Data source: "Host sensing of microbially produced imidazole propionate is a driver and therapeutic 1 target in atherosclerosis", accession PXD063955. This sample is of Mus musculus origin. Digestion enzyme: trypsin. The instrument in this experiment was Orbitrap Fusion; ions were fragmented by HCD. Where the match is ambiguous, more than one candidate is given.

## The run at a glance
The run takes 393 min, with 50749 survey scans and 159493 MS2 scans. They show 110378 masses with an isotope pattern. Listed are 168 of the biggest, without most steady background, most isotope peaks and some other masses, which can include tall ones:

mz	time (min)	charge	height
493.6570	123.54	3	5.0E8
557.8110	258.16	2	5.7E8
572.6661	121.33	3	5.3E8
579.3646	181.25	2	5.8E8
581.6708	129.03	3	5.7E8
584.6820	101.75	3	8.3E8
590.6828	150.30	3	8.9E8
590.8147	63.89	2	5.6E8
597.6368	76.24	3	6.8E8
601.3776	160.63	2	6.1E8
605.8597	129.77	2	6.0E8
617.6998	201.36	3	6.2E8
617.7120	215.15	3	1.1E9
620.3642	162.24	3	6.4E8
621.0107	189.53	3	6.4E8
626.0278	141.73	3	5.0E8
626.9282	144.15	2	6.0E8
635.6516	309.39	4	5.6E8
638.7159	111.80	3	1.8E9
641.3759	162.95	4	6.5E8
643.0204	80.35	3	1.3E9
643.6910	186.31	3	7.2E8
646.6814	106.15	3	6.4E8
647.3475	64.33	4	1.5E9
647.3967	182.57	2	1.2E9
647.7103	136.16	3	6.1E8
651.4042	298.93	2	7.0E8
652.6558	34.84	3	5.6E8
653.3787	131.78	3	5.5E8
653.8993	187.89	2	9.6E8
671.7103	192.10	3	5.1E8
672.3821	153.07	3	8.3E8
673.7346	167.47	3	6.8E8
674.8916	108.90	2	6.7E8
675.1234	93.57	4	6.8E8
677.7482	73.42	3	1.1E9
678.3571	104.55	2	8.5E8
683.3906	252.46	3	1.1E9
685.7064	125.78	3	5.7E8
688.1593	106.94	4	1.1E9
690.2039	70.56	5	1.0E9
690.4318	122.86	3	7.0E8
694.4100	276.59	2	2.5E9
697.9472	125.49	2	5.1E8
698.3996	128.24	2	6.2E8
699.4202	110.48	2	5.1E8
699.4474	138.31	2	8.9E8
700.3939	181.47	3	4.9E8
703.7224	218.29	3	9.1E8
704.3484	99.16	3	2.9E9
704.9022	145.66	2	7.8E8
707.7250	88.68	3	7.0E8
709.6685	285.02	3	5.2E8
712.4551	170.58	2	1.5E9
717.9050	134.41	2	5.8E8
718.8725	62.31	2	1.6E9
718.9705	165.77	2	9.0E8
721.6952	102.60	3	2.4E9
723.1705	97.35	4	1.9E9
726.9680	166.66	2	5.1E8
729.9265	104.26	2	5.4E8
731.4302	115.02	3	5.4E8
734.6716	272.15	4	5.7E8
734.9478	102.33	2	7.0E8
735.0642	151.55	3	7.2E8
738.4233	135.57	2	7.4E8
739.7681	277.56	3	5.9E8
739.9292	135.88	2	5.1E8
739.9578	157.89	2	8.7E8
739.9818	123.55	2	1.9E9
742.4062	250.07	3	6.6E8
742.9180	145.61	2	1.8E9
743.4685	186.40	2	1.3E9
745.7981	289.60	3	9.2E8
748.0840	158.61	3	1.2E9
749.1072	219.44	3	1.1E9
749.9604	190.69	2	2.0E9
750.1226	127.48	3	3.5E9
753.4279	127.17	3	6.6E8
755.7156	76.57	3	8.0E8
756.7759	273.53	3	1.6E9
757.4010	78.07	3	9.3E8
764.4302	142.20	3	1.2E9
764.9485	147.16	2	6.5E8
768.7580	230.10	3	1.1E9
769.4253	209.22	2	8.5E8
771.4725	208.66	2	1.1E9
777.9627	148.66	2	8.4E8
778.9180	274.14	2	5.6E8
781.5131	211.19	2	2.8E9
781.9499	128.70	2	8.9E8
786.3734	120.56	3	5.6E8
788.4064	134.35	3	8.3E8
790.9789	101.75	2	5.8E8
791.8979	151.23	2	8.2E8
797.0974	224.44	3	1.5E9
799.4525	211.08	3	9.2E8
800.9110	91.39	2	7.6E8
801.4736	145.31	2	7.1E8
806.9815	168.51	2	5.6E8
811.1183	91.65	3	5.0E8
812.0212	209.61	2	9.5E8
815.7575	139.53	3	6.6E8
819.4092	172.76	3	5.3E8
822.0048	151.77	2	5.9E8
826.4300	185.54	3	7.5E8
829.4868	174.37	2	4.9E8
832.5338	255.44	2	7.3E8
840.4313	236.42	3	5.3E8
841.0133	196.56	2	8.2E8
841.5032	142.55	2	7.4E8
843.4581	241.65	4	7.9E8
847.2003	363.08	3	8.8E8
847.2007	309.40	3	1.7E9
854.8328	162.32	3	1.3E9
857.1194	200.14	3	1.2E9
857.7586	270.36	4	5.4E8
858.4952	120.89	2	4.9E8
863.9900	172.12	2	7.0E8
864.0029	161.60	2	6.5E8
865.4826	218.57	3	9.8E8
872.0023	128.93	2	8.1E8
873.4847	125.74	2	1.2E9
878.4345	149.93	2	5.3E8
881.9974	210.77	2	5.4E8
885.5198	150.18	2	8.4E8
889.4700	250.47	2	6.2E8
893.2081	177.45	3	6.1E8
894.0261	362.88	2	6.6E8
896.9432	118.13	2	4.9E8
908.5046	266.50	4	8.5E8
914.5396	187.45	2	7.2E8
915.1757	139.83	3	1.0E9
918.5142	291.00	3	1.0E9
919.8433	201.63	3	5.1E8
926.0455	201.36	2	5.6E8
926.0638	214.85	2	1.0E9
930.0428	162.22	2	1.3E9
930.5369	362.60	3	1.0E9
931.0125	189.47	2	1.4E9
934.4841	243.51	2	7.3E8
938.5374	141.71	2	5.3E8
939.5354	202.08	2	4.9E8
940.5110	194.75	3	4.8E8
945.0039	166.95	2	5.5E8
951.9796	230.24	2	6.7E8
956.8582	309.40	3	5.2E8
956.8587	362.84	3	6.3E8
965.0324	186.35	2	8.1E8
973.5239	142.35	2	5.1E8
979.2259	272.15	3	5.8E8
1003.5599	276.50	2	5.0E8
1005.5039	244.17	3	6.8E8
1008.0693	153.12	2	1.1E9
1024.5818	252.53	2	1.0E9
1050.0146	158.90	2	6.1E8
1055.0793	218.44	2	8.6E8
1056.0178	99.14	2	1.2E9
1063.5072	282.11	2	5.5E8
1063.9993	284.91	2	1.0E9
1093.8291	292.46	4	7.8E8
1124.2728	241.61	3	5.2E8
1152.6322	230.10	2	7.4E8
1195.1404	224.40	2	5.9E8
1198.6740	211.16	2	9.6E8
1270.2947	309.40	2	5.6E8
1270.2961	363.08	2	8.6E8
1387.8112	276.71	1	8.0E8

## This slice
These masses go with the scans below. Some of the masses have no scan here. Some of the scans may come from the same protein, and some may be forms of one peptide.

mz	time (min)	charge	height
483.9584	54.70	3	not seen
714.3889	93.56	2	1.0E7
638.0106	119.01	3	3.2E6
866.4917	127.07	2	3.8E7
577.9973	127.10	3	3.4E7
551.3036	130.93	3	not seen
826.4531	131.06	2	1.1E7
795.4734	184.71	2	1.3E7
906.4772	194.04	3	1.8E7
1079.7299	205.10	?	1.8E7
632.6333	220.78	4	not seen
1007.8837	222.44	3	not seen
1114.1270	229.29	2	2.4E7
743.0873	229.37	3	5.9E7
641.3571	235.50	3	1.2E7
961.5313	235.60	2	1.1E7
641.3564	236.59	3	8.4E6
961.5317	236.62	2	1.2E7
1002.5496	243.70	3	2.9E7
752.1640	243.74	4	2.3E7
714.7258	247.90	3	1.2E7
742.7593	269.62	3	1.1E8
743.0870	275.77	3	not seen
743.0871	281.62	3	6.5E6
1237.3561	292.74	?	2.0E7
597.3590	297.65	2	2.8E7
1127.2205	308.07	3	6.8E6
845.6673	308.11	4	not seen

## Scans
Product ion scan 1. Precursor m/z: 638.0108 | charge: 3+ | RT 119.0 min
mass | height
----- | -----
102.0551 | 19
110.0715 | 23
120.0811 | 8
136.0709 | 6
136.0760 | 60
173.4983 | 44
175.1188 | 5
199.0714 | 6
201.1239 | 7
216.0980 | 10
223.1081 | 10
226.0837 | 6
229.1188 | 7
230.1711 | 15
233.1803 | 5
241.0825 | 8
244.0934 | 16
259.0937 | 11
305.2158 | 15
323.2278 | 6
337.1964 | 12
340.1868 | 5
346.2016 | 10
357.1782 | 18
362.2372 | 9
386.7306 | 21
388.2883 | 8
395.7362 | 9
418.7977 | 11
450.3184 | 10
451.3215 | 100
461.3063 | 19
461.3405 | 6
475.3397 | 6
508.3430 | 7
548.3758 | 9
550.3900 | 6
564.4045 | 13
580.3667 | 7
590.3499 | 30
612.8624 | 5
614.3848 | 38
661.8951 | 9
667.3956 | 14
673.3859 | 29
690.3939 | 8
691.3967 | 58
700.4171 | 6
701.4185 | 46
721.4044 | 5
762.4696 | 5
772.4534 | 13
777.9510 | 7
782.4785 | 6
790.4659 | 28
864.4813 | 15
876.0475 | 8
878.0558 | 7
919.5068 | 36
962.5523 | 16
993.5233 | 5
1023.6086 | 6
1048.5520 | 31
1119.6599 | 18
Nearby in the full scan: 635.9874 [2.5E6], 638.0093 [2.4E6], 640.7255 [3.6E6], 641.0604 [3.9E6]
Peaks accounted for: y1+ at 451.3215 | y2+ at 614.3848 | y3+ at 701.4185 | y4+ at 864.4813 | y5+ at 993.5233 | b1+ at 362.2372 | b2+ at 461.3063 | b3+ at 590.3499 | b4+ at 691.3967 | b5+ at 790.4659 | b6+ at 919.5068 | b7+ at 1048.5520 | b4-H2O+ at 673.3859 | b5-H2O+ at 772.4534 | a5+ at 762.4696 | internal-TV at 201.1239 | internal-VE at 229.1188 | internal-EE-H2O at 241.0825 | internal-EE at 259.0937 | E immonium at 102.0551 | Y immonium at 136.0760 | cleaved tag at 305.2158
Interpretation: [TMTpro]-GVETVEEYSYK[TMTpro]
Assignment confidence: 99%
Runners-up: none found
Source protein: Mitogen-activated protein kinase kinase kinase 4 (Map3k4, O08648)

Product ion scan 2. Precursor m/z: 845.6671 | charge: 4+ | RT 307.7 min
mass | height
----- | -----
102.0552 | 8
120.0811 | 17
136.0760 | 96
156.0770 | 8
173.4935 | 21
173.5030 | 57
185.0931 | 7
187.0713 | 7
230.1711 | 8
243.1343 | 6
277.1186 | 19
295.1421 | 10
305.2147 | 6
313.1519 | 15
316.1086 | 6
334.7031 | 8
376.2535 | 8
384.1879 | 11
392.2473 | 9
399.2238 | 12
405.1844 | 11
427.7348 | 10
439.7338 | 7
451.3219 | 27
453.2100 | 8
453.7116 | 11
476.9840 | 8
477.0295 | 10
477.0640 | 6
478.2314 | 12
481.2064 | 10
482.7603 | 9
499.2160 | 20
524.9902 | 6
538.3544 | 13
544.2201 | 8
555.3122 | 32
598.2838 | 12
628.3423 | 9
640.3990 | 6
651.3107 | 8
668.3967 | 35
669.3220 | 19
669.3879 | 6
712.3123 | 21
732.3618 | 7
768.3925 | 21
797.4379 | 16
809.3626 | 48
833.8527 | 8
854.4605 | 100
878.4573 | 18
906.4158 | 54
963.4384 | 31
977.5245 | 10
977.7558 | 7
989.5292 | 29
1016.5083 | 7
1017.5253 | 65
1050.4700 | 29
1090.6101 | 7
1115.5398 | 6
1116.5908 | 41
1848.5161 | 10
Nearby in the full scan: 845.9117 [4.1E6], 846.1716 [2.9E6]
Peaks accounted for: y1+ at 156.0770 | y2+ at 316.1086 | y4+ at 544.2201 | y6+ at 712.3123 | y7+ at 809.3626 | y7++ at 405.1844 | y8+ at 906.4158 | y8++ at 453.7116 | y9+ at 963.4384 | y10+ at 1050.4700 | b1+ at 392.2473 | b2+ at 555.3122 | b3+ at 668.3967 | b4+ at 797.4379 | b5+ at 854.4605 | b6+ at 1017.5253 | b7+ at 1116.5908 | a3+ at 640.3990 | a6+ at 989.5292 | internal-PS at 185.0931 | internal-EG at 187.0713 | internal-IE at 243.1343 | internal-FE at 277.1186 | internal-PSQ-H2O at 295.1421 | internal-PSQ at 313.1519 | internal-PSQA at 384.1879 | internal-PPPAD at 478.2314 | internal-PSQAD at 499.2160 | internal-PSQADV at 598.2838 | E immonium at 102.0552 | F immonium at 120.0811 | Y immonium at 136.0760 | cleaved tag at 305.2147
Interpretation: [TMTpro]-SYIEGYVPSQADVAVFEAVSGPPPADLC[Carbamidomethyl]H
Assignment confidence: 99%
Runners-up: none found
Source protein: Elongation factor 1-beta (Eef1b, O70251)

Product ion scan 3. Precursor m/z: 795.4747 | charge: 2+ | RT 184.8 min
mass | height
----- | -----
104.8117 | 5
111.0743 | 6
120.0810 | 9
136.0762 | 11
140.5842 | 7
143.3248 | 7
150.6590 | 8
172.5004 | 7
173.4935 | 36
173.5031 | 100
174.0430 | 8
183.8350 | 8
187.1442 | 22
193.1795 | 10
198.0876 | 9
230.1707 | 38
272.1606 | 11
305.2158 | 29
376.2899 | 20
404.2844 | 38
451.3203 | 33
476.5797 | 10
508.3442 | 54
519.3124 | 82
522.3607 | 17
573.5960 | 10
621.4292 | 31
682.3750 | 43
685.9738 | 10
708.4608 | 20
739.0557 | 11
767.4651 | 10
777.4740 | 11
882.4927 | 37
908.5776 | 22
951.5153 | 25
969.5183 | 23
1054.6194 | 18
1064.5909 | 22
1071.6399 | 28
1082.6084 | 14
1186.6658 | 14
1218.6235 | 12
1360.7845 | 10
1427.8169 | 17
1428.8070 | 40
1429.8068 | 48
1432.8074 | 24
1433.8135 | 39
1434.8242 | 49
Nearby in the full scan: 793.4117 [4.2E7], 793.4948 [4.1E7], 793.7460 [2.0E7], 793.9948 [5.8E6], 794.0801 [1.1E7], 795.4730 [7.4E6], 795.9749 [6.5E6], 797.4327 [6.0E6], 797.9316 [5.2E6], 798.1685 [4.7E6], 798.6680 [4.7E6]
Peaks accounted for: y1+ at 451.3203 | y2+ at 508.3442 | y3+ at 621.4292 | y4+ at 708.4608 | y6+ at 908.5776 | y7+ at 1071.6399 | y8+ at 1186.6658 | b1+ at 404.2844 | b2+ at 519.3124 | b3+ at 682.3750 | b5+ at 882.4927 | b6+ at 969.5183 | b7+ at 1082.6084 | y7-NH3+ at 1054.6194 | b6-H2O+ at 951.5153 | b7-H2O+ at 1064.5909 | a1+ at 376.2899 | Y immonium at 136.0762 | cleaved tag at 305.2158
Interpretation: [TMTpro]-VDYLSSLGK[TMTpro]
Assignment confidence: 99%
Runners-up: none found
Source protein: Flotillin-2 (Flot2, Q60634)

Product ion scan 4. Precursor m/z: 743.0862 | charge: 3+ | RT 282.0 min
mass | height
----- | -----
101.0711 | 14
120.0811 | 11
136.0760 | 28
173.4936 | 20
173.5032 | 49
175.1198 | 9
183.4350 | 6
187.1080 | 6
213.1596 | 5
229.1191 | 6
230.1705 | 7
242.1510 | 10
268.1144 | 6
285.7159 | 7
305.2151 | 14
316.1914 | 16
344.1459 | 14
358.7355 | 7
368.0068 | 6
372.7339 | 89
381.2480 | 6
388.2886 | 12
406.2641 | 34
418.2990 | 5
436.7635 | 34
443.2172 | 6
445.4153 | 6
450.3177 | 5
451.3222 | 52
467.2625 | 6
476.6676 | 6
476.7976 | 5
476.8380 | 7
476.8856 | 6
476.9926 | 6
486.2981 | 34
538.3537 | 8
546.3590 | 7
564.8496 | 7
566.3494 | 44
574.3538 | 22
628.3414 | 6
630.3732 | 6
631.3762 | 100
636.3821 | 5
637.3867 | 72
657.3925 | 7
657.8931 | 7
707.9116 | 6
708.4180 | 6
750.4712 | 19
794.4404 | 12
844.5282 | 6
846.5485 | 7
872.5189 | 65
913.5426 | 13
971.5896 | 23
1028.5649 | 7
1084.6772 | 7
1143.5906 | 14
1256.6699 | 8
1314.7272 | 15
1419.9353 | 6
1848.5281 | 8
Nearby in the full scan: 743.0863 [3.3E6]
Peaks accounted for: y1+ at 451.3222 | y2+ at 566.3494 | y3+ at 637.3867 | y4+ at 750.4712 | y5+ at 913.5426 | y6+ at 1028.5649 | y7+ at 1143.5906 | y8+ at 1256.6699 | b1+ at 406.2641 | b3+ at 574.3538 | b4+ at 631.3762 | b6+ at 872.5189 | b7+ at 971.5896 | b8+ at 1084.6772 | b10+ at 1314.7272 | a3+ at 546.3590 | a6+ at 844.5282 | internal-VL at 213.1596 | internal-LN[Deamidated] at 229.1191 | internal-LQ at 242.1510 | internal-LN[Deamidated]D at 344.1459 | internal-VLN[Deamidated]D at 443.2172 | internal-PAGLQ at 467.2625 | Q immonium at 101.0711 | Y immonium at 136.0760 | cleaved tag at 305.2151
Interpretation: [TMTpro]-TPAGLQVLN[Deamidated]DYLADK[TMTpro]
Assignment confidence: 99%
Runners-up: none found
Source protein: Elongation factor 1-beta (Eef1b, O70251)

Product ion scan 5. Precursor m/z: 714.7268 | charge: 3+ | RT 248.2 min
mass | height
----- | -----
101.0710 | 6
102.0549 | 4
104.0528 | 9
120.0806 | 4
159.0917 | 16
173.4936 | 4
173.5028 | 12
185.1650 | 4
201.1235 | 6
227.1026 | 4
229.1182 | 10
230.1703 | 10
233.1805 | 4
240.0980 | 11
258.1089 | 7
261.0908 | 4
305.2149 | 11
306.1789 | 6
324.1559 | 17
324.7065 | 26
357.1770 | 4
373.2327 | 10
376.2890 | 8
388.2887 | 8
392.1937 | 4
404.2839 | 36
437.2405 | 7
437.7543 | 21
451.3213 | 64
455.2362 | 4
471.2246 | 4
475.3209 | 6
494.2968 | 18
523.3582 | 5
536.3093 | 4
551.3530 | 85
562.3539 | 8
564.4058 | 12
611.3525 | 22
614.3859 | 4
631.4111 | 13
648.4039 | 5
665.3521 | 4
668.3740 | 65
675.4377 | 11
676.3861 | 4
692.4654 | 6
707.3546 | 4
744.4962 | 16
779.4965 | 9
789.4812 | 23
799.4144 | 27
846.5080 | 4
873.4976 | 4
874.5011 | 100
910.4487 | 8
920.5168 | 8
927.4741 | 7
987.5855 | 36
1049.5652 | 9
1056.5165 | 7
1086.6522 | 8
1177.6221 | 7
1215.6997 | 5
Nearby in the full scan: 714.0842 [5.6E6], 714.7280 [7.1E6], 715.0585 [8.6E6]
Peaks accounted for: y1+ at 451.3213 | y2+ at 611.3525 | y2++ at 306.1789 | y3+ at 668.3740 | y4+ at 799.4144 | y5+ at 927.4741 | y6+ at 1056.5165 | b1+ at 404.2839 | b2+ at 551.3530 | b3+ at 648.4039 | b5+ at 874.5011 | b6+ at 987.5855 | b7+ at 1086.6522 | b8+ at 1215.6997 | y5-NH3+ at 910.4487 | a1+ at 376.2890 | a2+ at 523.3582 | a5+ at 846.5080 | internal-VE-CO at 201.1235 | internal-PE at 227.1026 | internal-VE at 229.1182 | internal-EQ-H2O at 240.0980 | internal-EQ at 258.1089 | internal-PPE at 324.1559 | internal-VEQ at 357.1770 | internal-PPEI at 437.2405 | internal-FPPE at 471.2246 | internal-PPEIV at 536.3093 | internal-PPEIVE at 665.3521 | Q immonium at 101.0710 | E immonium at 102.0549 | M immonium at 104.0528 | F immonium at 120.0806 | cleaved tag at 305.2149
Interpretation: [TMTpro]-VFPPEIVEQMGC[Carbamidomethyl]K[TMTpro]
Assignment confidence: 99%
Runners-up: none found
Source protein: Vesicle-fusing ATPase (Nsf, P46460)

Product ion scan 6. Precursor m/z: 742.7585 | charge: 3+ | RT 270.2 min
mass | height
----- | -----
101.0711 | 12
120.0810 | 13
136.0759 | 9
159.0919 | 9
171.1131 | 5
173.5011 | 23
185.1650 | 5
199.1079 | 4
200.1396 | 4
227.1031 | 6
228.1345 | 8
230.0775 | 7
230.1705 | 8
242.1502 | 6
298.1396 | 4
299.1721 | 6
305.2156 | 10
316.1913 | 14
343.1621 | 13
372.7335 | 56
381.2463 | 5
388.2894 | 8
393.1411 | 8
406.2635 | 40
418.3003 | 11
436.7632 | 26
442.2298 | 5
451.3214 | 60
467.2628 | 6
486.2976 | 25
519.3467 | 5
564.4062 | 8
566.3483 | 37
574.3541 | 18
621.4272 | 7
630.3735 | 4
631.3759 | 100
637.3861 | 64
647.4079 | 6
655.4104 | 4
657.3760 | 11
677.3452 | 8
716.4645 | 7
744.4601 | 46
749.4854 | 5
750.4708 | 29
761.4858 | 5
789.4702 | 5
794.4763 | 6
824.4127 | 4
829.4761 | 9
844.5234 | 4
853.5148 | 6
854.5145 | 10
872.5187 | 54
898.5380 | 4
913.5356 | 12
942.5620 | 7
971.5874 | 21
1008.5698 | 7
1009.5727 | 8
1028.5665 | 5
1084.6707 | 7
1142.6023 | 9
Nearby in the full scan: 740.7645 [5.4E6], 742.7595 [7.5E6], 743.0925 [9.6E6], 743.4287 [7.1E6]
Against scan 4, the neutral mass is about 0.98 Da lighter. Shared peaks include that scan's b7+, b8+, y1+, y2+, y3+, y4+, y5+ and y6+. Shifted by that mass: that scan's y7+ to 1142.6023.
Peaks accounted for: y1+ at 451.3214 | y2+ at 566.3483 | y3+ at 637.3861 | y4+ at 750.4708 | y5+ at 913.5356 | y6+ at 1028.5665 | y7+ at 1142.6023 | b1+ at 406.2635 | b3+ at 574.3541 | b4+ at 631.3759 | b5+ at 744.4601 | b6+ at 872.5187 | b7+ at 971.5874 | b8+ at 1084.6707 | b6-H2O+ at 854.5145 | a5+ at 716.4645 | a6+ at 844.5234 | internal-GL at 171.1131 | internal-QV-CO at 200.1396 | internal-QV at 228.1345 | internal-ND at 230.0775 | internal-LQ at 242.1502 | internal-GLQ at 299.1721 | internal-LND at 343.1621 | internal-NDY at 393.1411 | internal-VLND at 442.2298 | internal-PAGLQ at 467.2628 | Q immonium at 101.0711 | Y immonium at 136.0759 | cleaved tag at 305.2156
Interpretation: [TMTpro]-TPAGLQVLNDYLADK[TMTpro]
Assignment confidence: 99%
Runners-up: none found
Source protein: Elongation factor 1-beta (Eef1b, O70251)

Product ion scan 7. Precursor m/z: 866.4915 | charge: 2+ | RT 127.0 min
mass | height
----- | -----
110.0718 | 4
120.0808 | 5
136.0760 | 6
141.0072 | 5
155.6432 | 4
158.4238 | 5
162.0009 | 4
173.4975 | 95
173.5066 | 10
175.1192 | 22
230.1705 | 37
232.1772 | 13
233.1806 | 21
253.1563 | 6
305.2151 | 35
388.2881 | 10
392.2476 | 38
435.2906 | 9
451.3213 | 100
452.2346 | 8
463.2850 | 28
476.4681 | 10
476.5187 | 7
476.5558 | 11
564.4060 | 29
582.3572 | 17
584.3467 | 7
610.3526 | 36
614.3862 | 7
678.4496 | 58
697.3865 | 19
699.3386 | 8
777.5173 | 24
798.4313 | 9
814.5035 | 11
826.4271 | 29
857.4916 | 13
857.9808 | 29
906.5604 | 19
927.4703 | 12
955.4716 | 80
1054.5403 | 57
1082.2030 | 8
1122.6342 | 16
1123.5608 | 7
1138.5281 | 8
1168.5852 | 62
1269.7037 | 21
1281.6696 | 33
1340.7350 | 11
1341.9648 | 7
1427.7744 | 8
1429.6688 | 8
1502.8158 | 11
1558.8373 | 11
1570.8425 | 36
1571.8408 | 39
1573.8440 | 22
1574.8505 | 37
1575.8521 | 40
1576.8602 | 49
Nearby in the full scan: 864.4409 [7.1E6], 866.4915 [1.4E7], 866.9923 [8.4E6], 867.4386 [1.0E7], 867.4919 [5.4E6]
Peaks accounted for: y1+ at 451.3213 | y2+ at 564.4060 | y3+ at 678.4496 | y4+ at 777.5173 | y5+ at 906.5604 | y7+ at 1122.6342 | y8+ at 1269.7037 | y9+ at 1340.7350 | b1+ at 392.2476 | b2+ at 463.2850 | b3+ at 610.3526 | b4+ at 697.3865 | b5+ at 826.4271 | b6+ at 955.4716 | b7+ at 1054.5403 | b8+ at 1168.5852 | b9+ at 1281.6696 | a2+ at 435.2906 | a3+ at 582.3572 | a5+ at 798.4313 | a6+ at 927.4703 | prec-H2O++ at 857.4916 | prec-NH3++ at 857.9808 | F immonium at 120.0808 | cleaved tag at 305.2151
Interpretation: [TMTpro]-SAFSEEVNIK[TMTpro]
Assignment confidence: 99%
Runners-up: none found
Source protein: Flotillin-2 (Flot2, Q60634)

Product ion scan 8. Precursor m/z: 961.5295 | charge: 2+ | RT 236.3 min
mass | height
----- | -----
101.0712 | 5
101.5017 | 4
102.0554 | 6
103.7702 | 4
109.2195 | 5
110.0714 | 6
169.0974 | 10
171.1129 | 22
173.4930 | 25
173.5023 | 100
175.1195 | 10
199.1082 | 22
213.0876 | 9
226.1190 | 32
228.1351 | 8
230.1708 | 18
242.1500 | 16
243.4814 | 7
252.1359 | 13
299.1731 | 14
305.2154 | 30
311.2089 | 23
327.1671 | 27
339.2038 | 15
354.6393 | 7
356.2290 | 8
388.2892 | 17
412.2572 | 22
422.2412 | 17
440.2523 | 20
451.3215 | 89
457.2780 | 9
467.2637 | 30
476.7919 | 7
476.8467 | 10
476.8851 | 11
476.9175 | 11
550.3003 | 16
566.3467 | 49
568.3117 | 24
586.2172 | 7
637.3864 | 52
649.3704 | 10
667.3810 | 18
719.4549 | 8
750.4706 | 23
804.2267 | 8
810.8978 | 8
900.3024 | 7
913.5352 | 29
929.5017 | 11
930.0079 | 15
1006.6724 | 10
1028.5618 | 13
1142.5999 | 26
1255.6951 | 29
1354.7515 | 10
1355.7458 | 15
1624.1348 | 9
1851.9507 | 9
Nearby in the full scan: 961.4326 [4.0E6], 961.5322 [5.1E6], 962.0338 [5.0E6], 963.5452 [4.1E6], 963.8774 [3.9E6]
Compared with scan 6, the neutral mass is about 304.21 Da lighter. Shared peaks include that scan's y1+, y2+, y3+, y4+, y5+, y6+ and y7+. Shifted by that mass: scan 6's b4+ to 327.1671, b5+ to 440.2523, b6+ to 568.3117, b7+ to 667.3810.
Peaks accounted for: y1+ at 451.3215 | y2+ at 566.3467 | y3+ at 637.3864 | y4+ at 750.4706 | y5+ at 913.5352 | y6+ at 1028.5618 | y7+ at 1142.5999 | y8+ at 1255.6951 | y9+ at 1354.7515 | b2+ at 199.1082 | b4+ at 327.1671 | b5+ at 440.2523 | b6+ at 568.3117 | b7+ at 667.3810 | b3-H2O+ at 252.1359 | b5-H2O+ at 422.2412 | b6-H2O+ at 550.3003 | b7-H2O+ at 649.3704 | a2+ at 171.1129 | a3+ at 242.1500 | a4+ at 299.1731 | a5+ at 412.2572 | internal-PA at 169.0974 | internal-PAG at 226.1190 | internal-QV at 228.1351 | internal-PAGL at 339.2038 | internal-PAGLQ at 467.2637 | Q immonium at 101.0712 | cleaved tag at 305.2154 | y9+ 13C at 1355.7458
Interpretation: TPAGLQVLNDYLADK[TMTpro]
Assignment confidence: 99%
Runners-up: none found
Source protein: Elongation factor 1-beta (Eef1b, O70251)

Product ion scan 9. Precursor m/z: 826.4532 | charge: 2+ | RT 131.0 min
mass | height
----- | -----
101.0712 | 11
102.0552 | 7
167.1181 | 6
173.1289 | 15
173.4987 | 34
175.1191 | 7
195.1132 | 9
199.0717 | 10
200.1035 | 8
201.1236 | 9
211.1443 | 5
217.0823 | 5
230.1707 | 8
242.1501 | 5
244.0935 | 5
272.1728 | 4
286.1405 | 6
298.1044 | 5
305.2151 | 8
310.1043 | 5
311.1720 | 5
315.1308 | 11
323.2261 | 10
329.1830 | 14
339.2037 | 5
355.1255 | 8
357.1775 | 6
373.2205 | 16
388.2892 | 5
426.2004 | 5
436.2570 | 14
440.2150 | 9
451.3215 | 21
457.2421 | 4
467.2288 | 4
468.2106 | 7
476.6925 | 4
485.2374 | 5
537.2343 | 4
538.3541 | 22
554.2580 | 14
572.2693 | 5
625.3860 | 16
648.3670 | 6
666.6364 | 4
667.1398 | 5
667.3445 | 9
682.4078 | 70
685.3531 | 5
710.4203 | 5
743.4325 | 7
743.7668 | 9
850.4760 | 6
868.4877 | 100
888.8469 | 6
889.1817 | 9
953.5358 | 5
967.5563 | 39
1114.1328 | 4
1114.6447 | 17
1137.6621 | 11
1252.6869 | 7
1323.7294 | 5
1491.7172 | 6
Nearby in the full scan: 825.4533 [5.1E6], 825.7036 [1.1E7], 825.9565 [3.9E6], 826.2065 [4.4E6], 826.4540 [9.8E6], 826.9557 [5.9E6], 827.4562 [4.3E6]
Peaks accounted for: y1+ at 451.3215 | y2+ at 538.3541 | y3+ at 625.3860 | y4+ at 682.4078 | y5+ at 868.4877 | y6+ at 967.5563 | y8+ at 1137.6621 | y9+ at 1252.6869 | y10+ at 1323.7294 | b2+ at 201.1236 | b3+ at 329.1830 | b6+ at 572.2693 | b7+ at 685.3531 | y5-H2O+ at 850.4760 | b3-H2O+ at 311.1720 | b6-H2O+ at 554.2580 | b7-H2O+ at 667.3445 | a2+ at 173.1289 | internal-QA at 200.1035 | internal-IQ at 242.1501 | internal-ADG at 244.0935 | internal-DGL at 286.1405 | internal-QAD at 315.1308 | internal-ADGL at 357.1775 | Q immonium at 101.0712 | cleaved tag at 305.2151
Interpretation: SIQADGLVWGSSK[TMTpro]
Assignment confidence: 99%
Runners-up: none found
Source protein: Elongation factor 1-beta (Eef1b, O70251)

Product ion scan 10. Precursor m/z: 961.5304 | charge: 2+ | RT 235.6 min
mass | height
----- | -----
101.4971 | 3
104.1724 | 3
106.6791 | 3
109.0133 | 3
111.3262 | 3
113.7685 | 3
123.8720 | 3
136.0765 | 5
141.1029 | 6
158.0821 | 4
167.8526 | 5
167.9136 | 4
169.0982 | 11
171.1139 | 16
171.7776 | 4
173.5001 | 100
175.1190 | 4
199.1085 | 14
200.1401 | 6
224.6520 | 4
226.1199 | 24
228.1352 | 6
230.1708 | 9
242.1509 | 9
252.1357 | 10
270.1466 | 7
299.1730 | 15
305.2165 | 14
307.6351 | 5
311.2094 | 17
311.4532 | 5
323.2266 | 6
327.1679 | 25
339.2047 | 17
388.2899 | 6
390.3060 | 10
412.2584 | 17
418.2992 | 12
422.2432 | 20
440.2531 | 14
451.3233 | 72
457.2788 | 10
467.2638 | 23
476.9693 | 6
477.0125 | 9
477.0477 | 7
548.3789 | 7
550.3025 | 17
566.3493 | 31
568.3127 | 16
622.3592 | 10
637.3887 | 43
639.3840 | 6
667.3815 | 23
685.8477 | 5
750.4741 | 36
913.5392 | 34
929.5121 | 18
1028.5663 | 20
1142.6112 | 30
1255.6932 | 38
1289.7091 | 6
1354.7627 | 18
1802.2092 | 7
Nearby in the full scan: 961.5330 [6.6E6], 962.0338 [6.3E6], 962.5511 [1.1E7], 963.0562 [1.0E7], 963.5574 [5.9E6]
Same precursor as scan 8. Shared peaks include scan 8's y2+, y3+, y4+, y5+, y6+, y7+, y8+ and y9+.
Peaks accounted for: y1+ at 451.3233 | y2+ at 566.3493 | y3+ at 637.3887 | y4+ at 750.4741 | y5+ at 913.5392 | y6+ at 1028.5663 | y7+ at 1142.6112 | y8+ at 1255.6932 | y9+ at 1354.7627 | b2+ at 199.1085 | b3+ at 270.1466 | b4+ at 327.1679 | b5+ at 440.2531 | b6+ at 568.3127 | b7+ at 667.3815 | b3-H2O+ at 252.1357 | b5-H2O+ at 422.2432 | b6-H2O+ at 550.3025 | a2+ at 171.1139 | a3+ at 242.1509 | a4+ at 299.1730 | a5+ at 412.2584 | a7+ at 639.3840 | internal-PA-CO at 141.1029 | internal-PA at 169.0982 | internal-QV-CO at 200.1401 | internal-PAG at 226.1199 | internal-QV at 228.1352 | internal-PAGL at 339.2047 | internal-PAGLQ at 467.2638 | Y immonium at 136.0765 | cleaved tag at 305.2165
Interpretation: TPAGLQVLNDYLADK[TMTpro]
Assignment confidence: 99%
Runners-up: none found
Source protein: Elongation factor 1-beta (Eef1b, O70251)

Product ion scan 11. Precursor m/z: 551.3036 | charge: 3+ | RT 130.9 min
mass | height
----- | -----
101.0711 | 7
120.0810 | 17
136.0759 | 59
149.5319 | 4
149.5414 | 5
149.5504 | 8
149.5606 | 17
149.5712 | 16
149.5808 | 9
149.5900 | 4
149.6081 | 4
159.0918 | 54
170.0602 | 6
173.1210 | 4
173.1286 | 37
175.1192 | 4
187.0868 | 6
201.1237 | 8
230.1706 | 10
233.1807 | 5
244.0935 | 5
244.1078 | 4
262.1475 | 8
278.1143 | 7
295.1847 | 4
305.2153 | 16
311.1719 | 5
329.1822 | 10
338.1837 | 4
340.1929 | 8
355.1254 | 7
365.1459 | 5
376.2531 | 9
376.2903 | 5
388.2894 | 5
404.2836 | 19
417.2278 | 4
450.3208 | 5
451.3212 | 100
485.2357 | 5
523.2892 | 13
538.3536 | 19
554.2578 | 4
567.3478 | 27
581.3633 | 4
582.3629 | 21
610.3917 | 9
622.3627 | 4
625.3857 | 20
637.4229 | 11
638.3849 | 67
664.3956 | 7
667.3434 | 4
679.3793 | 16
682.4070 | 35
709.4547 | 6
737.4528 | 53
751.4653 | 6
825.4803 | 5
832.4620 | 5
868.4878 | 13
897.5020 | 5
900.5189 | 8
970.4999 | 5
Same neutral mass as scan 9, in a different charge state and at about the same time. Shared peaks include that scan's b2+, b3+, y1+, y2+, y3+, y4+ and y5+.
Peaks accounted for: y1+ at 451.3212 | y2+ at 538.3536 | y3+ at 625.3857 | y4+ at 682.4070 | y5+ at 868.4878 | b2+ at 201.1237 | b3+ at 329.1822 | b9+ at 970.4999 | y4-H2O+ at 664.3956 | b3-H2O+ at 311.1719 | b6-H2O+ at 554.2578 | b7-H2O+ at 667.3434 | a2+ at 173.1286 | internal-ADG at 244.0935 | Q immonium at 101.0711 | W immonium at 159.0918 | cleaved tag at 305.2153
Interpretation: SIQADGLVWGSSK[TMTpro]
Assignment confidence: 99%
Runners-up: none found
Source protein: Elongation factor 1-beta (Eef1b, O70251)

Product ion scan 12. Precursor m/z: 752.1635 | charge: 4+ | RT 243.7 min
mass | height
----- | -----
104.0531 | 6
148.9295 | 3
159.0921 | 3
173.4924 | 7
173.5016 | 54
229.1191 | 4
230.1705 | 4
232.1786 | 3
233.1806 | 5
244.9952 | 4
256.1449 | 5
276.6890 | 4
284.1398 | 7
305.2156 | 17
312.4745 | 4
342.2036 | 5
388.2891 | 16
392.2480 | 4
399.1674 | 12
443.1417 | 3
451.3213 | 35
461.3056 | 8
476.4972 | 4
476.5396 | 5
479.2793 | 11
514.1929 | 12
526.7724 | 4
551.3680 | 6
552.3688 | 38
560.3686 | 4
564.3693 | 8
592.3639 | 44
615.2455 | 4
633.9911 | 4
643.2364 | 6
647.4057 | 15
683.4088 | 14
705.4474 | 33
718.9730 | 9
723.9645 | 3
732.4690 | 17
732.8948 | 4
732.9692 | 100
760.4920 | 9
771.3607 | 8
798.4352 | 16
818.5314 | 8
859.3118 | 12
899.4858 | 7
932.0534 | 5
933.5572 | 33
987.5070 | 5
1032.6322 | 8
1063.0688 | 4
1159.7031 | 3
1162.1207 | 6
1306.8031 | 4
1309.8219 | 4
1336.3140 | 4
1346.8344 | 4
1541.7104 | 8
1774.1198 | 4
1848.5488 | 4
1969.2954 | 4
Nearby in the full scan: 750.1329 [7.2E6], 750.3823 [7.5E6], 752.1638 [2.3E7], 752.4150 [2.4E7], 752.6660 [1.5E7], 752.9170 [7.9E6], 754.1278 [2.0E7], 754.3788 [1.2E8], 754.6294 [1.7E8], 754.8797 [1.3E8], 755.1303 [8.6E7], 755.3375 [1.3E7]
Peaks accounted for: y1+ at 451.3213 | y2+ at 552.3688 | y2++ at 276.6890 | y3+ at 683.4088 | y4+ at 798.4352 | y5+ at 899.4858 | y10+ at 1541.7104 | y10++ at 771.3607 | y11++ at 987.5070 | b1+ at 392.2480 | b2+ at 479.2793 | b3+ at 592.3639 | b4+ at 705.4474 | b5+ at 818.5314 | b6+ at 933.5572 | b7+ at 1032.6322 | b8++ at 732.9692 | b11++ at 932.0534 | b15++ at 1162.1207 | b8-H2O++ at 723.9645 | a3+ at 564.3693 | internal-LD at 229.1191 | internal-PW-CO at 256.1449 | internal-PW at 284.1398 | internal-LLD at 342.2036 | internal-PWD at 399.1674 | internal-PWDD at 514.1929 | internal-PWDDE at 643.2364 | internal-DVK[TMTpro] at 647.4057 | internal-LDVK[TMTpro] at 760.4920 | M immonium at 104.0531 | W immonium at 159.0921 | cleaved tag at 305.2156
Interpretation: [TMTpro]-SSILLDVK[TMTpro]PWDDETDMTK[TMTpro]
Assignment confidence: 99%
Runners-up: none found
Source protein: Elongation factor 1-beta (Eef1b, O70251)

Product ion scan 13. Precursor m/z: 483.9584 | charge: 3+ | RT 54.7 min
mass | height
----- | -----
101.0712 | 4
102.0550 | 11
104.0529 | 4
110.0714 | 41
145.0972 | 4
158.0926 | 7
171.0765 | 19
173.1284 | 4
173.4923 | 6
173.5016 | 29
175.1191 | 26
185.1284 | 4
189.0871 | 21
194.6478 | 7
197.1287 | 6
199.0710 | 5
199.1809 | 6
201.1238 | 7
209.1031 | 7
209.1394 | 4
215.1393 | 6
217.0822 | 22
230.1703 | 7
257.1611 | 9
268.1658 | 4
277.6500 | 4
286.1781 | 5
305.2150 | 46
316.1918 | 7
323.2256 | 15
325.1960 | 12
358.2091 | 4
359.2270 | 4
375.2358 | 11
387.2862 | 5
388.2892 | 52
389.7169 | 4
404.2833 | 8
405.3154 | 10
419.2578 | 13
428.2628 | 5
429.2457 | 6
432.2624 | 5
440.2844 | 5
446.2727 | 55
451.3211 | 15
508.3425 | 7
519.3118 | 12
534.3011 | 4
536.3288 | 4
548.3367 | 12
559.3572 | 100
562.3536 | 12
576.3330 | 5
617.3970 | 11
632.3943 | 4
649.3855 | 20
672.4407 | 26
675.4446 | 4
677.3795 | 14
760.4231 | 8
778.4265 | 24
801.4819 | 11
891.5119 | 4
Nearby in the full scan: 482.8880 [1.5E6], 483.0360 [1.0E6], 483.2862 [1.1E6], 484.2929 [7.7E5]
Peaks accounted for: y1+ at 175.1191 | y3+ at 375.2358 | y4+ at 446.2727 | y5+ at 559.3572 | y6+ at 672.4407 | y7+ at 801.4819 | y8++ at 617.3970 | b2+ at 217.0822 | b3+ at 649.3855 | b3++ at 325.1960 | b4+ at 778.4265 | b4++ at 389.7169 | b5+ at 891.5119 | y1-NH3+ at 158.0926 | y2-NH3+ at 257.1611 | y3-NH3+ at 358.2091 | y4-H2O+ at 428.2628 | y4-NH3+ at 429.2457 | b2-H2O+ at 199.0710 | b3-H2O++ at 316.1918 | b4-H2O+ at 760.4231 | a2+ at 189.0871 | internal-TV-CO at 173.1284 | internal-IA at 185.1284 | internal-TV at 201.1238 | internal-IAT-H2O at 268.1658 | internal-IAT at 286.1781 | internal-DK[TMTpro] at 548.3367 | internal-K[TMTpro]E at 562.3536 | internal-DK[TMTpro]E at 677.3795 | E immonium at 102.0550 | cleaved tag at 305.2150
Interpretation: TDK[TMTpro]ELIATVR
Assignment confidence: 99%
Runners-up: none found
Source protein: Flotillin-2 (Flot2, Q60634)

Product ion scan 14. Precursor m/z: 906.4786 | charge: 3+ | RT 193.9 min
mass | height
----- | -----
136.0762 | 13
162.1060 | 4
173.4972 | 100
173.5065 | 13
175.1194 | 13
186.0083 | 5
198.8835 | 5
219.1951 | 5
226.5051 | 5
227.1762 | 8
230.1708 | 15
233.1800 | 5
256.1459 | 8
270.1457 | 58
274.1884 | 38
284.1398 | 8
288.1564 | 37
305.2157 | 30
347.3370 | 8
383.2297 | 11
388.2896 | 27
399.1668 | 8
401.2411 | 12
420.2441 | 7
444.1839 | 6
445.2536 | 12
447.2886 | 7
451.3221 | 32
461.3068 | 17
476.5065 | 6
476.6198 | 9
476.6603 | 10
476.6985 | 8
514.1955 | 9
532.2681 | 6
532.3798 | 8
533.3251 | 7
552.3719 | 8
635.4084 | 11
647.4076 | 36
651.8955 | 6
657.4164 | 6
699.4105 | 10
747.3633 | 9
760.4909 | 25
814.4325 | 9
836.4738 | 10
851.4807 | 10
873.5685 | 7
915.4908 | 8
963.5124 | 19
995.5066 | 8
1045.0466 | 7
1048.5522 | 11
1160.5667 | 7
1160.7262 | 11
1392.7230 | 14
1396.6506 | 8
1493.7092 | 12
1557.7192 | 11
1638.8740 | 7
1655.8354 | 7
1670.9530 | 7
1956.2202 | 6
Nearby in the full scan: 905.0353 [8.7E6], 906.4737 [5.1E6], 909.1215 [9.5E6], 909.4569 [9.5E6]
Peaks accounted for: y1+ at 451.3221 | y2+ at 552.3719 | y3+ at 699.4105 | y4+ at 814.4325 | y5+ at 915.4908 | y10+ at 1557.7192 | y11++ at 995.5066 | y12++ at 1045.0466 | b3+ at 288.1564 | b4+ at 401.2411 | b8+ at 1160.7262 | y3-CH4SO+ at 635.4084 | y5-CH4SO+ at 851.4807 | y10-CH4SO+ at 1493.7092 | y11-CH4SO++ at 963.5124 | b3-H2O+ at 270.1457 | b4-H2O+ at 383.2297 | internal-PWD at 399.1668 | internal-PWDD at 514.1955 | internal-DVK[TMTpro] at 647.4076 | internal-LDVK[TMTpro] at 760.4909 | cleaved tag at 305.2157
Interpretation: SSILLDVK[TMTpro]PWDDETDM[Oxidation]TK[TMTpro]
Assignment confidence: 99%
Runners-up: none found
Source protein: Elongation factor 1-beta (Eef1b, O70251)

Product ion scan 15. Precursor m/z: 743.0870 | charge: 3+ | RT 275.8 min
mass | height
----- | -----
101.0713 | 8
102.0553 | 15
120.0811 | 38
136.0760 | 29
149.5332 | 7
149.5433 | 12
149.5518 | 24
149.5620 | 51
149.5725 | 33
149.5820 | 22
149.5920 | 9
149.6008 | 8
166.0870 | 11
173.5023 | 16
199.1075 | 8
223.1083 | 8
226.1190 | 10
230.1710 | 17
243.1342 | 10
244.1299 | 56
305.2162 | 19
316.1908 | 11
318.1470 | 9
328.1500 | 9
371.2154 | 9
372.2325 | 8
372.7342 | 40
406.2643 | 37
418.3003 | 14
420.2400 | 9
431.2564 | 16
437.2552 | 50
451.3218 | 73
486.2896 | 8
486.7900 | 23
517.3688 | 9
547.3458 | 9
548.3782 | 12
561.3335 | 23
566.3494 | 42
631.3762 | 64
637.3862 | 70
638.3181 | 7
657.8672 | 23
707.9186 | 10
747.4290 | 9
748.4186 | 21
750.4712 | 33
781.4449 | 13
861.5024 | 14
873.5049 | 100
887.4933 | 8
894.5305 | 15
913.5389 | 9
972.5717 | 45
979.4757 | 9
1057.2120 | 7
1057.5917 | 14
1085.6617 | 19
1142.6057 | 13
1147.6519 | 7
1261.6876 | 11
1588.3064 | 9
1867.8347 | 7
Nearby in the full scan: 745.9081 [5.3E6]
The same precursor as scan 4, but 6 min earlier. A modification may sit on another residue here, which would move the fragments between the two sites. The peaks in common include scan 4's b1+, b4+, y1+, y2+, y3+, y4+ and y5+.
Peaks accounted for: y1+ at 451.3218 | y2+ at 566.3494 | y3+ at 637.3862 | y4+ at 750.4712 | y5+ at 913.5389 | y7+ at 1142.6057 | b1+ at 406.2643 | b4+ at 631.3762 | b6+ at 873.5049 | b7+ at 972.5717 | b8+ at 1085.6617 | internal-PAG at 226.1190 | Y immonium at 136.0760 | cleaved tag at 305.2162
Interpretation: [TMTpro]-TPAGLQ[Deamidated]VLNDYLADK[TMTpro]
Assignment confidence: 99%
Runners-up: none found
Source protein: Elongation factor 1-beta (Eef1b, O70251)

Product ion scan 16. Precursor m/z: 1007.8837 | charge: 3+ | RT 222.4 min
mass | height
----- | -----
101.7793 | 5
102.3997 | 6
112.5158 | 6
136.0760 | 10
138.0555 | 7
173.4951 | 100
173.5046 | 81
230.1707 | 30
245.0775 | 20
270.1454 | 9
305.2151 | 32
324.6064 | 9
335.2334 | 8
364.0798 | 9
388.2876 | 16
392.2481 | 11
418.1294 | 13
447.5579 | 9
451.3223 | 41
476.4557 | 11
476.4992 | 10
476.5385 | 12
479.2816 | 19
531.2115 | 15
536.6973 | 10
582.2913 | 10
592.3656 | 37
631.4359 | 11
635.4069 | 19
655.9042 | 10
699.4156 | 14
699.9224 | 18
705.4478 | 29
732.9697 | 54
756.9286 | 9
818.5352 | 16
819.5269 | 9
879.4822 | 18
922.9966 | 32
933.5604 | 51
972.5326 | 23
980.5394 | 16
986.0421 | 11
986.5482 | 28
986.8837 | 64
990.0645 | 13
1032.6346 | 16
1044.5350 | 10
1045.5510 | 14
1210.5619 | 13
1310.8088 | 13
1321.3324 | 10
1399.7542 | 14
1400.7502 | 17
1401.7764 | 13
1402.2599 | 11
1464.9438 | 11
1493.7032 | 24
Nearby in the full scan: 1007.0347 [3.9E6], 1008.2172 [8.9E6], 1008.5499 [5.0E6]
Compared with scan 14, the neutral mass is about 304.22 Da heavier. Shared peaks include that scan's y1+ and y3+. Moved by the same mass: scan 14's b3+ to 592.3656, b4+ to 705.4478, b8+ to 1464.9438.
Peaks accounted for: y1+ at 451.3223 | y3+ at 699.4156 | y6+ at 1044.5350 | b1+ at 392.2481 | b2+ at 479.2816 | b3+ at 592.3656 | b4+ at 705.4478 | b5+ at 818.5352 | b6+ at 933.5604 | b7+ at 1032.6346 | b8+ at 1464.9438 | b8++ at 732.9697 | y3-CH4SO+ at 635.4069 | prec-CH4SO+++ at 986.5482 | cleaved tag at 305.2151 | prec-CH4SO+++ 13C at 986.8837
Interpretation: [TMTpro]-SSILLDVK[TMTpro]PWDDETDM[Oxidation]TK[TMTpro]
Assignment confidence: 99%
Runners-up: none found
Source protein: Elongation factor 1-beta (Eef1b, O70251)

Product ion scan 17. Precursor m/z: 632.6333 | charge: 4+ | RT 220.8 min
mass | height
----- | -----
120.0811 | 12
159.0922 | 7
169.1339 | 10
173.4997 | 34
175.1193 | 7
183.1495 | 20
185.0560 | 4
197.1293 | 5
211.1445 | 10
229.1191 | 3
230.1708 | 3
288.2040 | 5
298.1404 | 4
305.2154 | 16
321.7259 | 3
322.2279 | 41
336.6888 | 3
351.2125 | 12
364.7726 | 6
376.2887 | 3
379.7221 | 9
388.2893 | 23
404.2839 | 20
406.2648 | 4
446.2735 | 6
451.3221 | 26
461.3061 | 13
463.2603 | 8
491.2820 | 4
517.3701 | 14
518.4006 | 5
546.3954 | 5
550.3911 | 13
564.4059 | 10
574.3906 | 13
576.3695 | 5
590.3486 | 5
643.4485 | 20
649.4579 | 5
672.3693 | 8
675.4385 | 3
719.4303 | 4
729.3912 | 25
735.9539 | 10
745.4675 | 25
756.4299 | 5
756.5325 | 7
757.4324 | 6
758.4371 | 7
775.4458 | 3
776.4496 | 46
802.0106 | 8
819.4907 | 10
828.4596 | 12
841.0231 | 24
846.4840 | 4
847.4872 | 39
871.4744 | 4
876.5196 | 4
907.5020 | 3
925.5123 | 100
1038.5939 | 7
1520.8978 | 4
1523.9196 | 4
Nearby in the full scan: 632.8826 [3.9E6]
Peaks accounted for: y1+ at 175.1193 | y4+ at 446.2735 | y6+ at 672.3693 | y6++ at 336.6888 | y7+ at 729.3912 | y8+ at 828.4596 | y9+ at 925.5123 | y9++ at 463.2603 | y10+ at 1038.5939 | y11++ at 735.9539 | y13++ at 841.0231 | b1+ at 404.2839 | b2+ at 517.3701 | b4+ at 719.4303 | b5+ at 776.4496 | b6+ at 847.4872 | b9++ at 745.4675 | b10++ at 802.0106 | y9-H2O+ at 907.5020 | b5-H2O+ at 758.4371 | a1+ at 376.2887 | a6+ at 819.4907 | internal-PV-CO at 169.1339 | internal-PI-CO at 183.1495 | internal-PV at 197.1293 | internal-PI at 211.1445 | internal-LD at 229.1191 | internal-IK[TMTpro]-CO at 518.4006 | internal-IK[TMTpro] at 546.3954 | internal-PIK[TMTpro] at 643.4485 | internal-PIK[TMTpro]I at 756.5325 | cleaved tag at 305.2154
Interpretation: [TMTpro]-VLDSGAPIK[TMTpro]IPVGPETLGR
Assignment confidence: 99%
Runners-up: none found
Source protein: ATP synthase F(1) complex catalytic subunit beta, mitochondrial (Atp5f1b, P56480)

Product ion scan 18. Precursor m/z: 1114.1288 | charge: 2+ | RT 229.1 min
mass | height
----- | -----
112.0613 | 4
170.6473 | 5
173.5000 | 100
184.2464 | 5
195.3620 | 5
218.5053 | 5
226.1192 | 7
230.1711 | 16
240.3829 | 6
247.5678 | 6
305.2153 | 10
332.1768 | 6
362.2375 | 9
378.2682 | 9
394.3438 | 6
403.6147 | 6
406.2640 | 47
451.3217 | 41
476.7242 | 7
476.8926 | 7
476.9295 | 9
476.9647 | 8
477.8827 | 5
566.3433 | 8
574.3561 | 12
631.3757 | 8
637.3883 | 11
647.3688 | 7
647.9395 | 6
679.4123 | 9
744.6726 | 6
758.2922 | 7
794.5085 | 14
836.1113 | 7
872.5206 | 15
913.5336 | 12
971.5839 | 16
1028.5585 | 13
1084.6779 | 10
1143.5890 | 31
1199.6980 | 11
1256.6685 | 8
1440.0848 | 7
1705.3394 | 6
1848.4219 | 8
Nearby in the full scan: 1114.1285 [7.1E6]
The same neutral mass as scan 15, in a different charge state, but 47 min earlier. A modification may sit on another residue here, which would move the fragments between the two sites. Recurring here: that scan's b1+, b4+, y1+, y2+, y3+ and y5+.
Peaks accounted for: y1+ at 451.3217 | y2+ at 566.3433 | y3+ at 637.3883 | y5+ at 913.5336 | y6+ at 1028.5585 | y7+ at 1143.5890 | y8+ at 1256.6685 | b1+ at 406.2640 | b3+ at 574.3561 | b4+ at 631.3757 | b6+ at 872.5206 | b7+ at 971.5839 | b8+ at 1084.6779 | b9+ at 1199.6980 | a1+ at 378.2682 | internal-PAG at 226.1192 | cleaved tag at 305.2153
Interpretation: [TMTpro]-TPAGLQVLN[Deamidated]DYLADK[TMTpro]
Assignment confidence: 99%
Runners-up: none found
Source protein: Elongation factor 1-beta (Eef1b, O70251)

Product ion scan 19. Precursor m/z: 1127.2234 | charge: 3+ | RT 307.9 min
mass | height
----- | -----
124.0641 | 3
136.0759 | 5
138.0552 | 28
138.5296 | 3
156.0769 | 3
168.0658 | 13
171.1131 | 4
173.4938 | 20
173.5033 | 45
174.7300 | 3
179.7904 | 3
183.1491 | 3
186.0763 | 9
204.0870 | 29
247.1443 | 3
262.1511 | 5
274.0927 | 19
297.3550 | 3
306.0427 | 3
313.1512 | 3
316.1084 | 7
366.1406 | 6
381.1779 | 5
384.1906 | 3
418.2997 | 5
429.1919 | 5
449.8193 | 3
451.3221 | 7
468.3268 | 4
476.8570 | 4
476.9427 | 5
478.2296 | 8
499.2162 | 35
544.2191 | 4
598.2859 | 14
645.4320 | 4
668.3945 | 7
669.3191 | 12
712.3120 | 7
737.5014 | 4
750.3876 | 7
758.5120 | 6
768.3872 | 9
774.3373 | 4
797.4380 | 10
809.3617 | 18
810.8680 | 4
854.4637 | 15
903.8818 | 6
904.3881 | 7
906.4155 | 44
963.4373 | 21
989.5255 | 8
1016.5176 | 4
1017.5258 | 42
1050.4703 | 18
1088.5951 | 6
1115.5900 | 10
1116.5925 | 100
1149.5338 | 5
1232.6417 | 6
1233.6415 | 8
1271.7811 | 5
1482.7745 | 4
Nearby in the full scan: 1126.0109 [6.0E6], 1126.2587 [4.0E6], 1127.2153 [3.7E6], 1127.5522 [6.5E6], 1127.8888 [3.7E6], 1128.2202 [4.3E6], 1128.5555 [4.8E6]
The same neutral mass as scan 2, in a different charge state and at about the same time. The peaks in common include scan 2's y1+, y2+, y4+, y6+, y7+, y8+, y9+ and y10+.
Peaks accounted for: y1+ at 156.0769 | y2+ at 316.1084 | y3+ at 429.1919 | y4+ at 544.2191 | y6+ at 712.3120 | y7+ at 809.3617 | y8+ at 906.4155 | y9+ at 963.4373 | y10+ at 1050.4703 | y11+ at 1149.5338 | b3+ at 668.3945 | b4+ at 797.4380 | b5+ at 854.4637 | b6+ at 1017.5258 | b7+ at 1116.5925 | a6+ at 989.5255 | a7+ at 1088.5951 | internal-VA at 171.1131 | internal-VF at 247.1443 | internal-PSQ at 313.1512 | internal-PPAD at 381.1779 | internal-PSQA at 384.1906 | internal-PPPAD at 478.2296 | internal-PSQAD at 499.2162 | internal-PSQADV at 598.2859 | Y immonium at 136.0759
Interpretation: [TMTpro]-SYIEGYVPSQADVAVFEAVSGPPPADLC[Carbamidomethyl]H
Assignment confidence: 99%
Runners-up: none found
Source protein: Elongation factor 1-beta (Eef1b, O70251)

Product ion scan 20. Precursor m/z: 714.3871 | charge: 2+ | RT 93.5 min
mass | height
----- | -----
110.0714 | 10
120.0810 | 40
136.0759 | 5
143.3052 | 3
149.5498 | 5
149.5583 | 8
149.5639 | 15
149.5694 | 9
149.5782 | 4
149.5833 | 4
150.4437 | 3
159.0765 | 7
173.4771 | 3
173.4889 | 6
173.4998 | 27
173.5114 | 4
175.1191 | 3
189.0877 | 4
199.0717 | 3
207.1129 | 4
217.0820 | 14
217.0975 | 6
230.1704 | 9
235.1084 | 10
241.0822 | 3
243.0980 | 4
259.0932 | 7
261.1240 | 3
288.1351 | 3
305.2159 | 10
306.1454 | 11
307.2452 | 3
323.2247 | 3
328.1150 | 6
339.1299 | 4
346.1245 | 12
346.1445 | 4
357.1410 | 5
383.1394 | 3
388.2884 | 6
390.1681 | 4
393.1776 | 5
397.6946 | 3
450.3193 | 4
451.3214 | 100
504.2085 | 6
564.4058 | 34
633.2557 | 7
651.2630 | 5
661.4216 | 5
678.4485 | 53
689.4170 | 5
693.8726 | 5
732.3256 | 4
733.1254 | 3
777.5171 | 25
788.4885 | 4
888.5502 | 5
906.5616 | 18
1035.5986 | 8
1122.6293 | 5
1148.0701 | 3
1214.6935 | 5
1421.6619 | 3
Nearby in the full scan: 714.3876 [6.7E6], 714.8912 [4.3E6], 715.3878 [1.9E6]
Compared with scan 7, the neutral mass is about 304.21 Da lighter. Shared peaks include scan 7's y1+, y2+, y3+, y4+, y5+ and y7+. Shifted by that mass: that scan's b2+ to 159.0765, b3+ to 306.1454, b4+ to 393.1776, b6+ to 651.2630.
Peaks accounted for: y1+ at 451.3214 | y2+ at 564.4058 | y3+ at 678.4485 | y4+ at 777.5171 | y5+ at 906.5616 | y6+ at 1035.5986 | y7+ at 1122.6293 | b2+ at 159.0765 | b3+ at 306.1454 | b4+ at 393.1776 | b6+ at 651.2630 | y3-NH3+ at 661.4216 | y5-H2O+ at 888.5502 | b3-H2O+ at 288.1351 | b5-H2O+ at 504.2085 | b6-H2O+ at 633.2557 | b7-H2O+ at 732.3256 | internal-SE-CO at 189.0877 | internal-SE-H2O at 199.0717 | internal-FS-CO at 207.1129 | internal-SE at 217.0820 | internal-FS-H2O at 217.0975 | internal-FS at 235.1084 | internal-EE-H2O at 241.0822 | internal-EE at 259.0932 | internal-SEE-H2O at 328.1150 | internal-SEE at 346.1245 | F immonium at 120.0810 | cleaved tag at 305.2159
Interpretation: SAFSEEVNIK[TMTpro]
Assignment confidence: 99%
Runners-up: none found
Source protein: Flotillin-2 (Flot2, Q60634)

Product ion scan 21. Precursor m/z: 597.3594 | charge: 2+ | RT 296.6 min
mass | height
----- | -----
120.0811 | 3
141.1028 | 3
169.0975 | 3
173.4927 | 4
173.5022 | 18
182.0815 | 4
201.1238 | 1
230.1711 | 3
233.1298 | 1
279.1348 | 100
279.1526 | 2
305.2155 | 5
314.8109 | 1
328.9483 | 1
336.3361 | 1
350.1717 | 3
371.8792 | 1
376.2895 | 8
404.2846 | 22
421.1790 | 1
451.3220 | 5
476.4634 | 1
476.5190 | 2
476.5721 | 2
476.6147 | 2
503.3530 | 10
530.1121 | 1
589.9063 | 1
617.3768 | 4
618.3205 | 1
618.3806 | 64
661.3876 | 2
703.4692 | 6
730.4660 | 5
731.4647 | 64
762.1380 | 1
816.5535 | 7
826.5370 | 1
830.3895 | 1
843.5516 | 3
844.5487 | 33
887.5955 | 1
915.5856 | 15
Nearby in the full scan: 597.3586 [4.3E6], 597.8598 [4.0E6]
Peaks accounted for: y1+ at 182.0815 | y2+ at 279.1348 | y3+ at 350.1717 | b1+ at 404.2846 | b2+ at 503.3530 | b3+ at 618.3806 | b4+ at 731.4647 | b5+ at 844.5487 | b6+ at 915.5856 | b5-H2O+ at 826.5370 | a1+ at 376.2895 | a4+ at 703.4692 | a5+ at 816.5535 | a6+ at 887.5955 | internal-AP-CO at 141.1028 | internal-AP at 169.0975 | cleaved tag at 305.2155
Interpretation: [TMTpro]-VVDLLAPY
Assignment confidence: 99%
Runners-up: none found
Source protein: ATP synthase F(1) complex catalytic subunit beta, mitochondrial (Atp5f1b, P56480)

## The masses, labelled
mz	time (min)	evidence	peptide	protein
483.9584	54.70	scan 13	TDK[TMTpro]ELIATVR	Flot2
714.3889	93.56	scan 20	SAFSEEVNIK[TMTpro]	Flot2
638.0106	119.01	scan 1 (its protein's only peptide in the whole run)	[TMTpro]-GVETVEEYSYK[TMTpro]	Map3k4 (rests on one peptide)
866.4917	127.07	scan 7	[TMTpro]-SAFSEEVNIK[TMTpro]	Flot2
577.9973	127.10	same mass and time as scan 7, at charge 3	[TMTpro]-SAFSEEVNIK[TMTpro]	Flot2
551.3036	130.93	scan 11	SIQADGLVWGSSK[TMTpro]	Eef1b
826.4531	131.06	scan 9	SIQADGLVWGSSK[TMTpro]	Eef1b
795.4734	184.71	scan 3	[TMTpro]-VDYLSSLGK[TMTpro]	Flot2
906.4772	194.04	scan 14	SSILLDVK[TMTpro]PWDDETDM[Oxidation]TK[TMTpro]	Eef1b
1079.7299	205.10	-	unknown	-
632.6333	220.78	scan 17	[TMTpro]-VLDSGAPIK[TMTpro]IPVGPETLGR	Atp5f1b
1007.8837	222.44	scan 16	[TMTpro]-SSILLDVK[TMTpro]PWDDETDM[Oxidation]TK[TMTpro]	Eef1b
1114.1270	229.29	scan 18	[TMTpro]-TPAGLQVLN[Deamidated]DYLADK[TMTpro]	Eef1b
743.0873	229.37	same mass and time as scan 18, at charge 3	[TMTpro]-TPAGLQVLN[Deamidated]DYLADK[TMTpro]	Eef1b
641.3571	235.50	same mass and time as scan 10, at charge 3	TPAGLQVLNDYLADK[TMTpro]	Eef1b
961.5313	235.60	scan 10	TPAGLQVLNDYLADK[TMTpro]	Eef1b
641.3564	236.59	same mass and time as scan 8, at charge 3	TPAGLQVLNDYLADK[TMTpro]	Eef1b
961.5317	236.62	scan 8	TPAGLQVLNDYLADK[TMTpro]	Eef1b
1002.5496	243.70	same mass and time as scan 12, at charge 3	[TMTpro]-SSILLDVK[TMTpro]PWDDETDMTK[TMTpro]	Eef1b
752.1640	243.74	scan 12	[TMTpro]-SSILLDVK[TMTpro]PWDDETDMTK[TMTpro]	Eef1b
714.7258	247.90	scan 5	[TMTpro]-VFPPEIVEQMGC[Carbamidomethyl]K[TMTpro]	Nsf
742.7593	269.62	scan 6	[TMTpro]-TPAGLQVLNDYLADK[TMTpro]	Eef1b
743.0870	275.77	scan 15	[TMTpro]-TPAGLQ[Deamidated]VLNDYLADK[TMTpro]	Eef1b
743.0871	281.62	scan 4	[TMTpro]-TPAGLQVLN[Deamidated]DYLADK[TMTpro]	Eef1b
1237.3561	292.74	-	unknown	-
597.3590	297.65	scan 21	[TMTpro]-VVDLLAPY	Atp5f1b
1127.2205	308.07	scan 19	[TMTpro]-SYIEGYVPSQADVAVFEAVSGPPPADLC[Carbamidomethyl]H	Eef1b
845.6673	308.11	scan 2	[TMTpro]-SYIEGYVPSQADVAVFEAVSGPPPADLC[Carbamidomethyl]H	Eef1b

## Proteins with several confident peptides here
- Scans 2, 4, 6, 8, 9, 10, 11, 12, 14, 15, 16, 18 and 19: 4 peptides of Elongation factor 1-beta (Eef1b, O70251). These scans cover residues 8-51, 140-157 and 164-176 of its 225 residues.
- Scans 3, 7, 13 and 20: 3 peptides of Flotillin-2 (Flot2, Q60634). These scans cover residues 161-169, 224-233 and 278-287 of its 428 residues.
- Scans 17 and 21: 2 peptides of ATP synthase F(1) complex catalytic subunit beta, mitochondrial (Atp5f1b, P56480). These scans cover residues 125-143 and 189-196 of its 529 residues.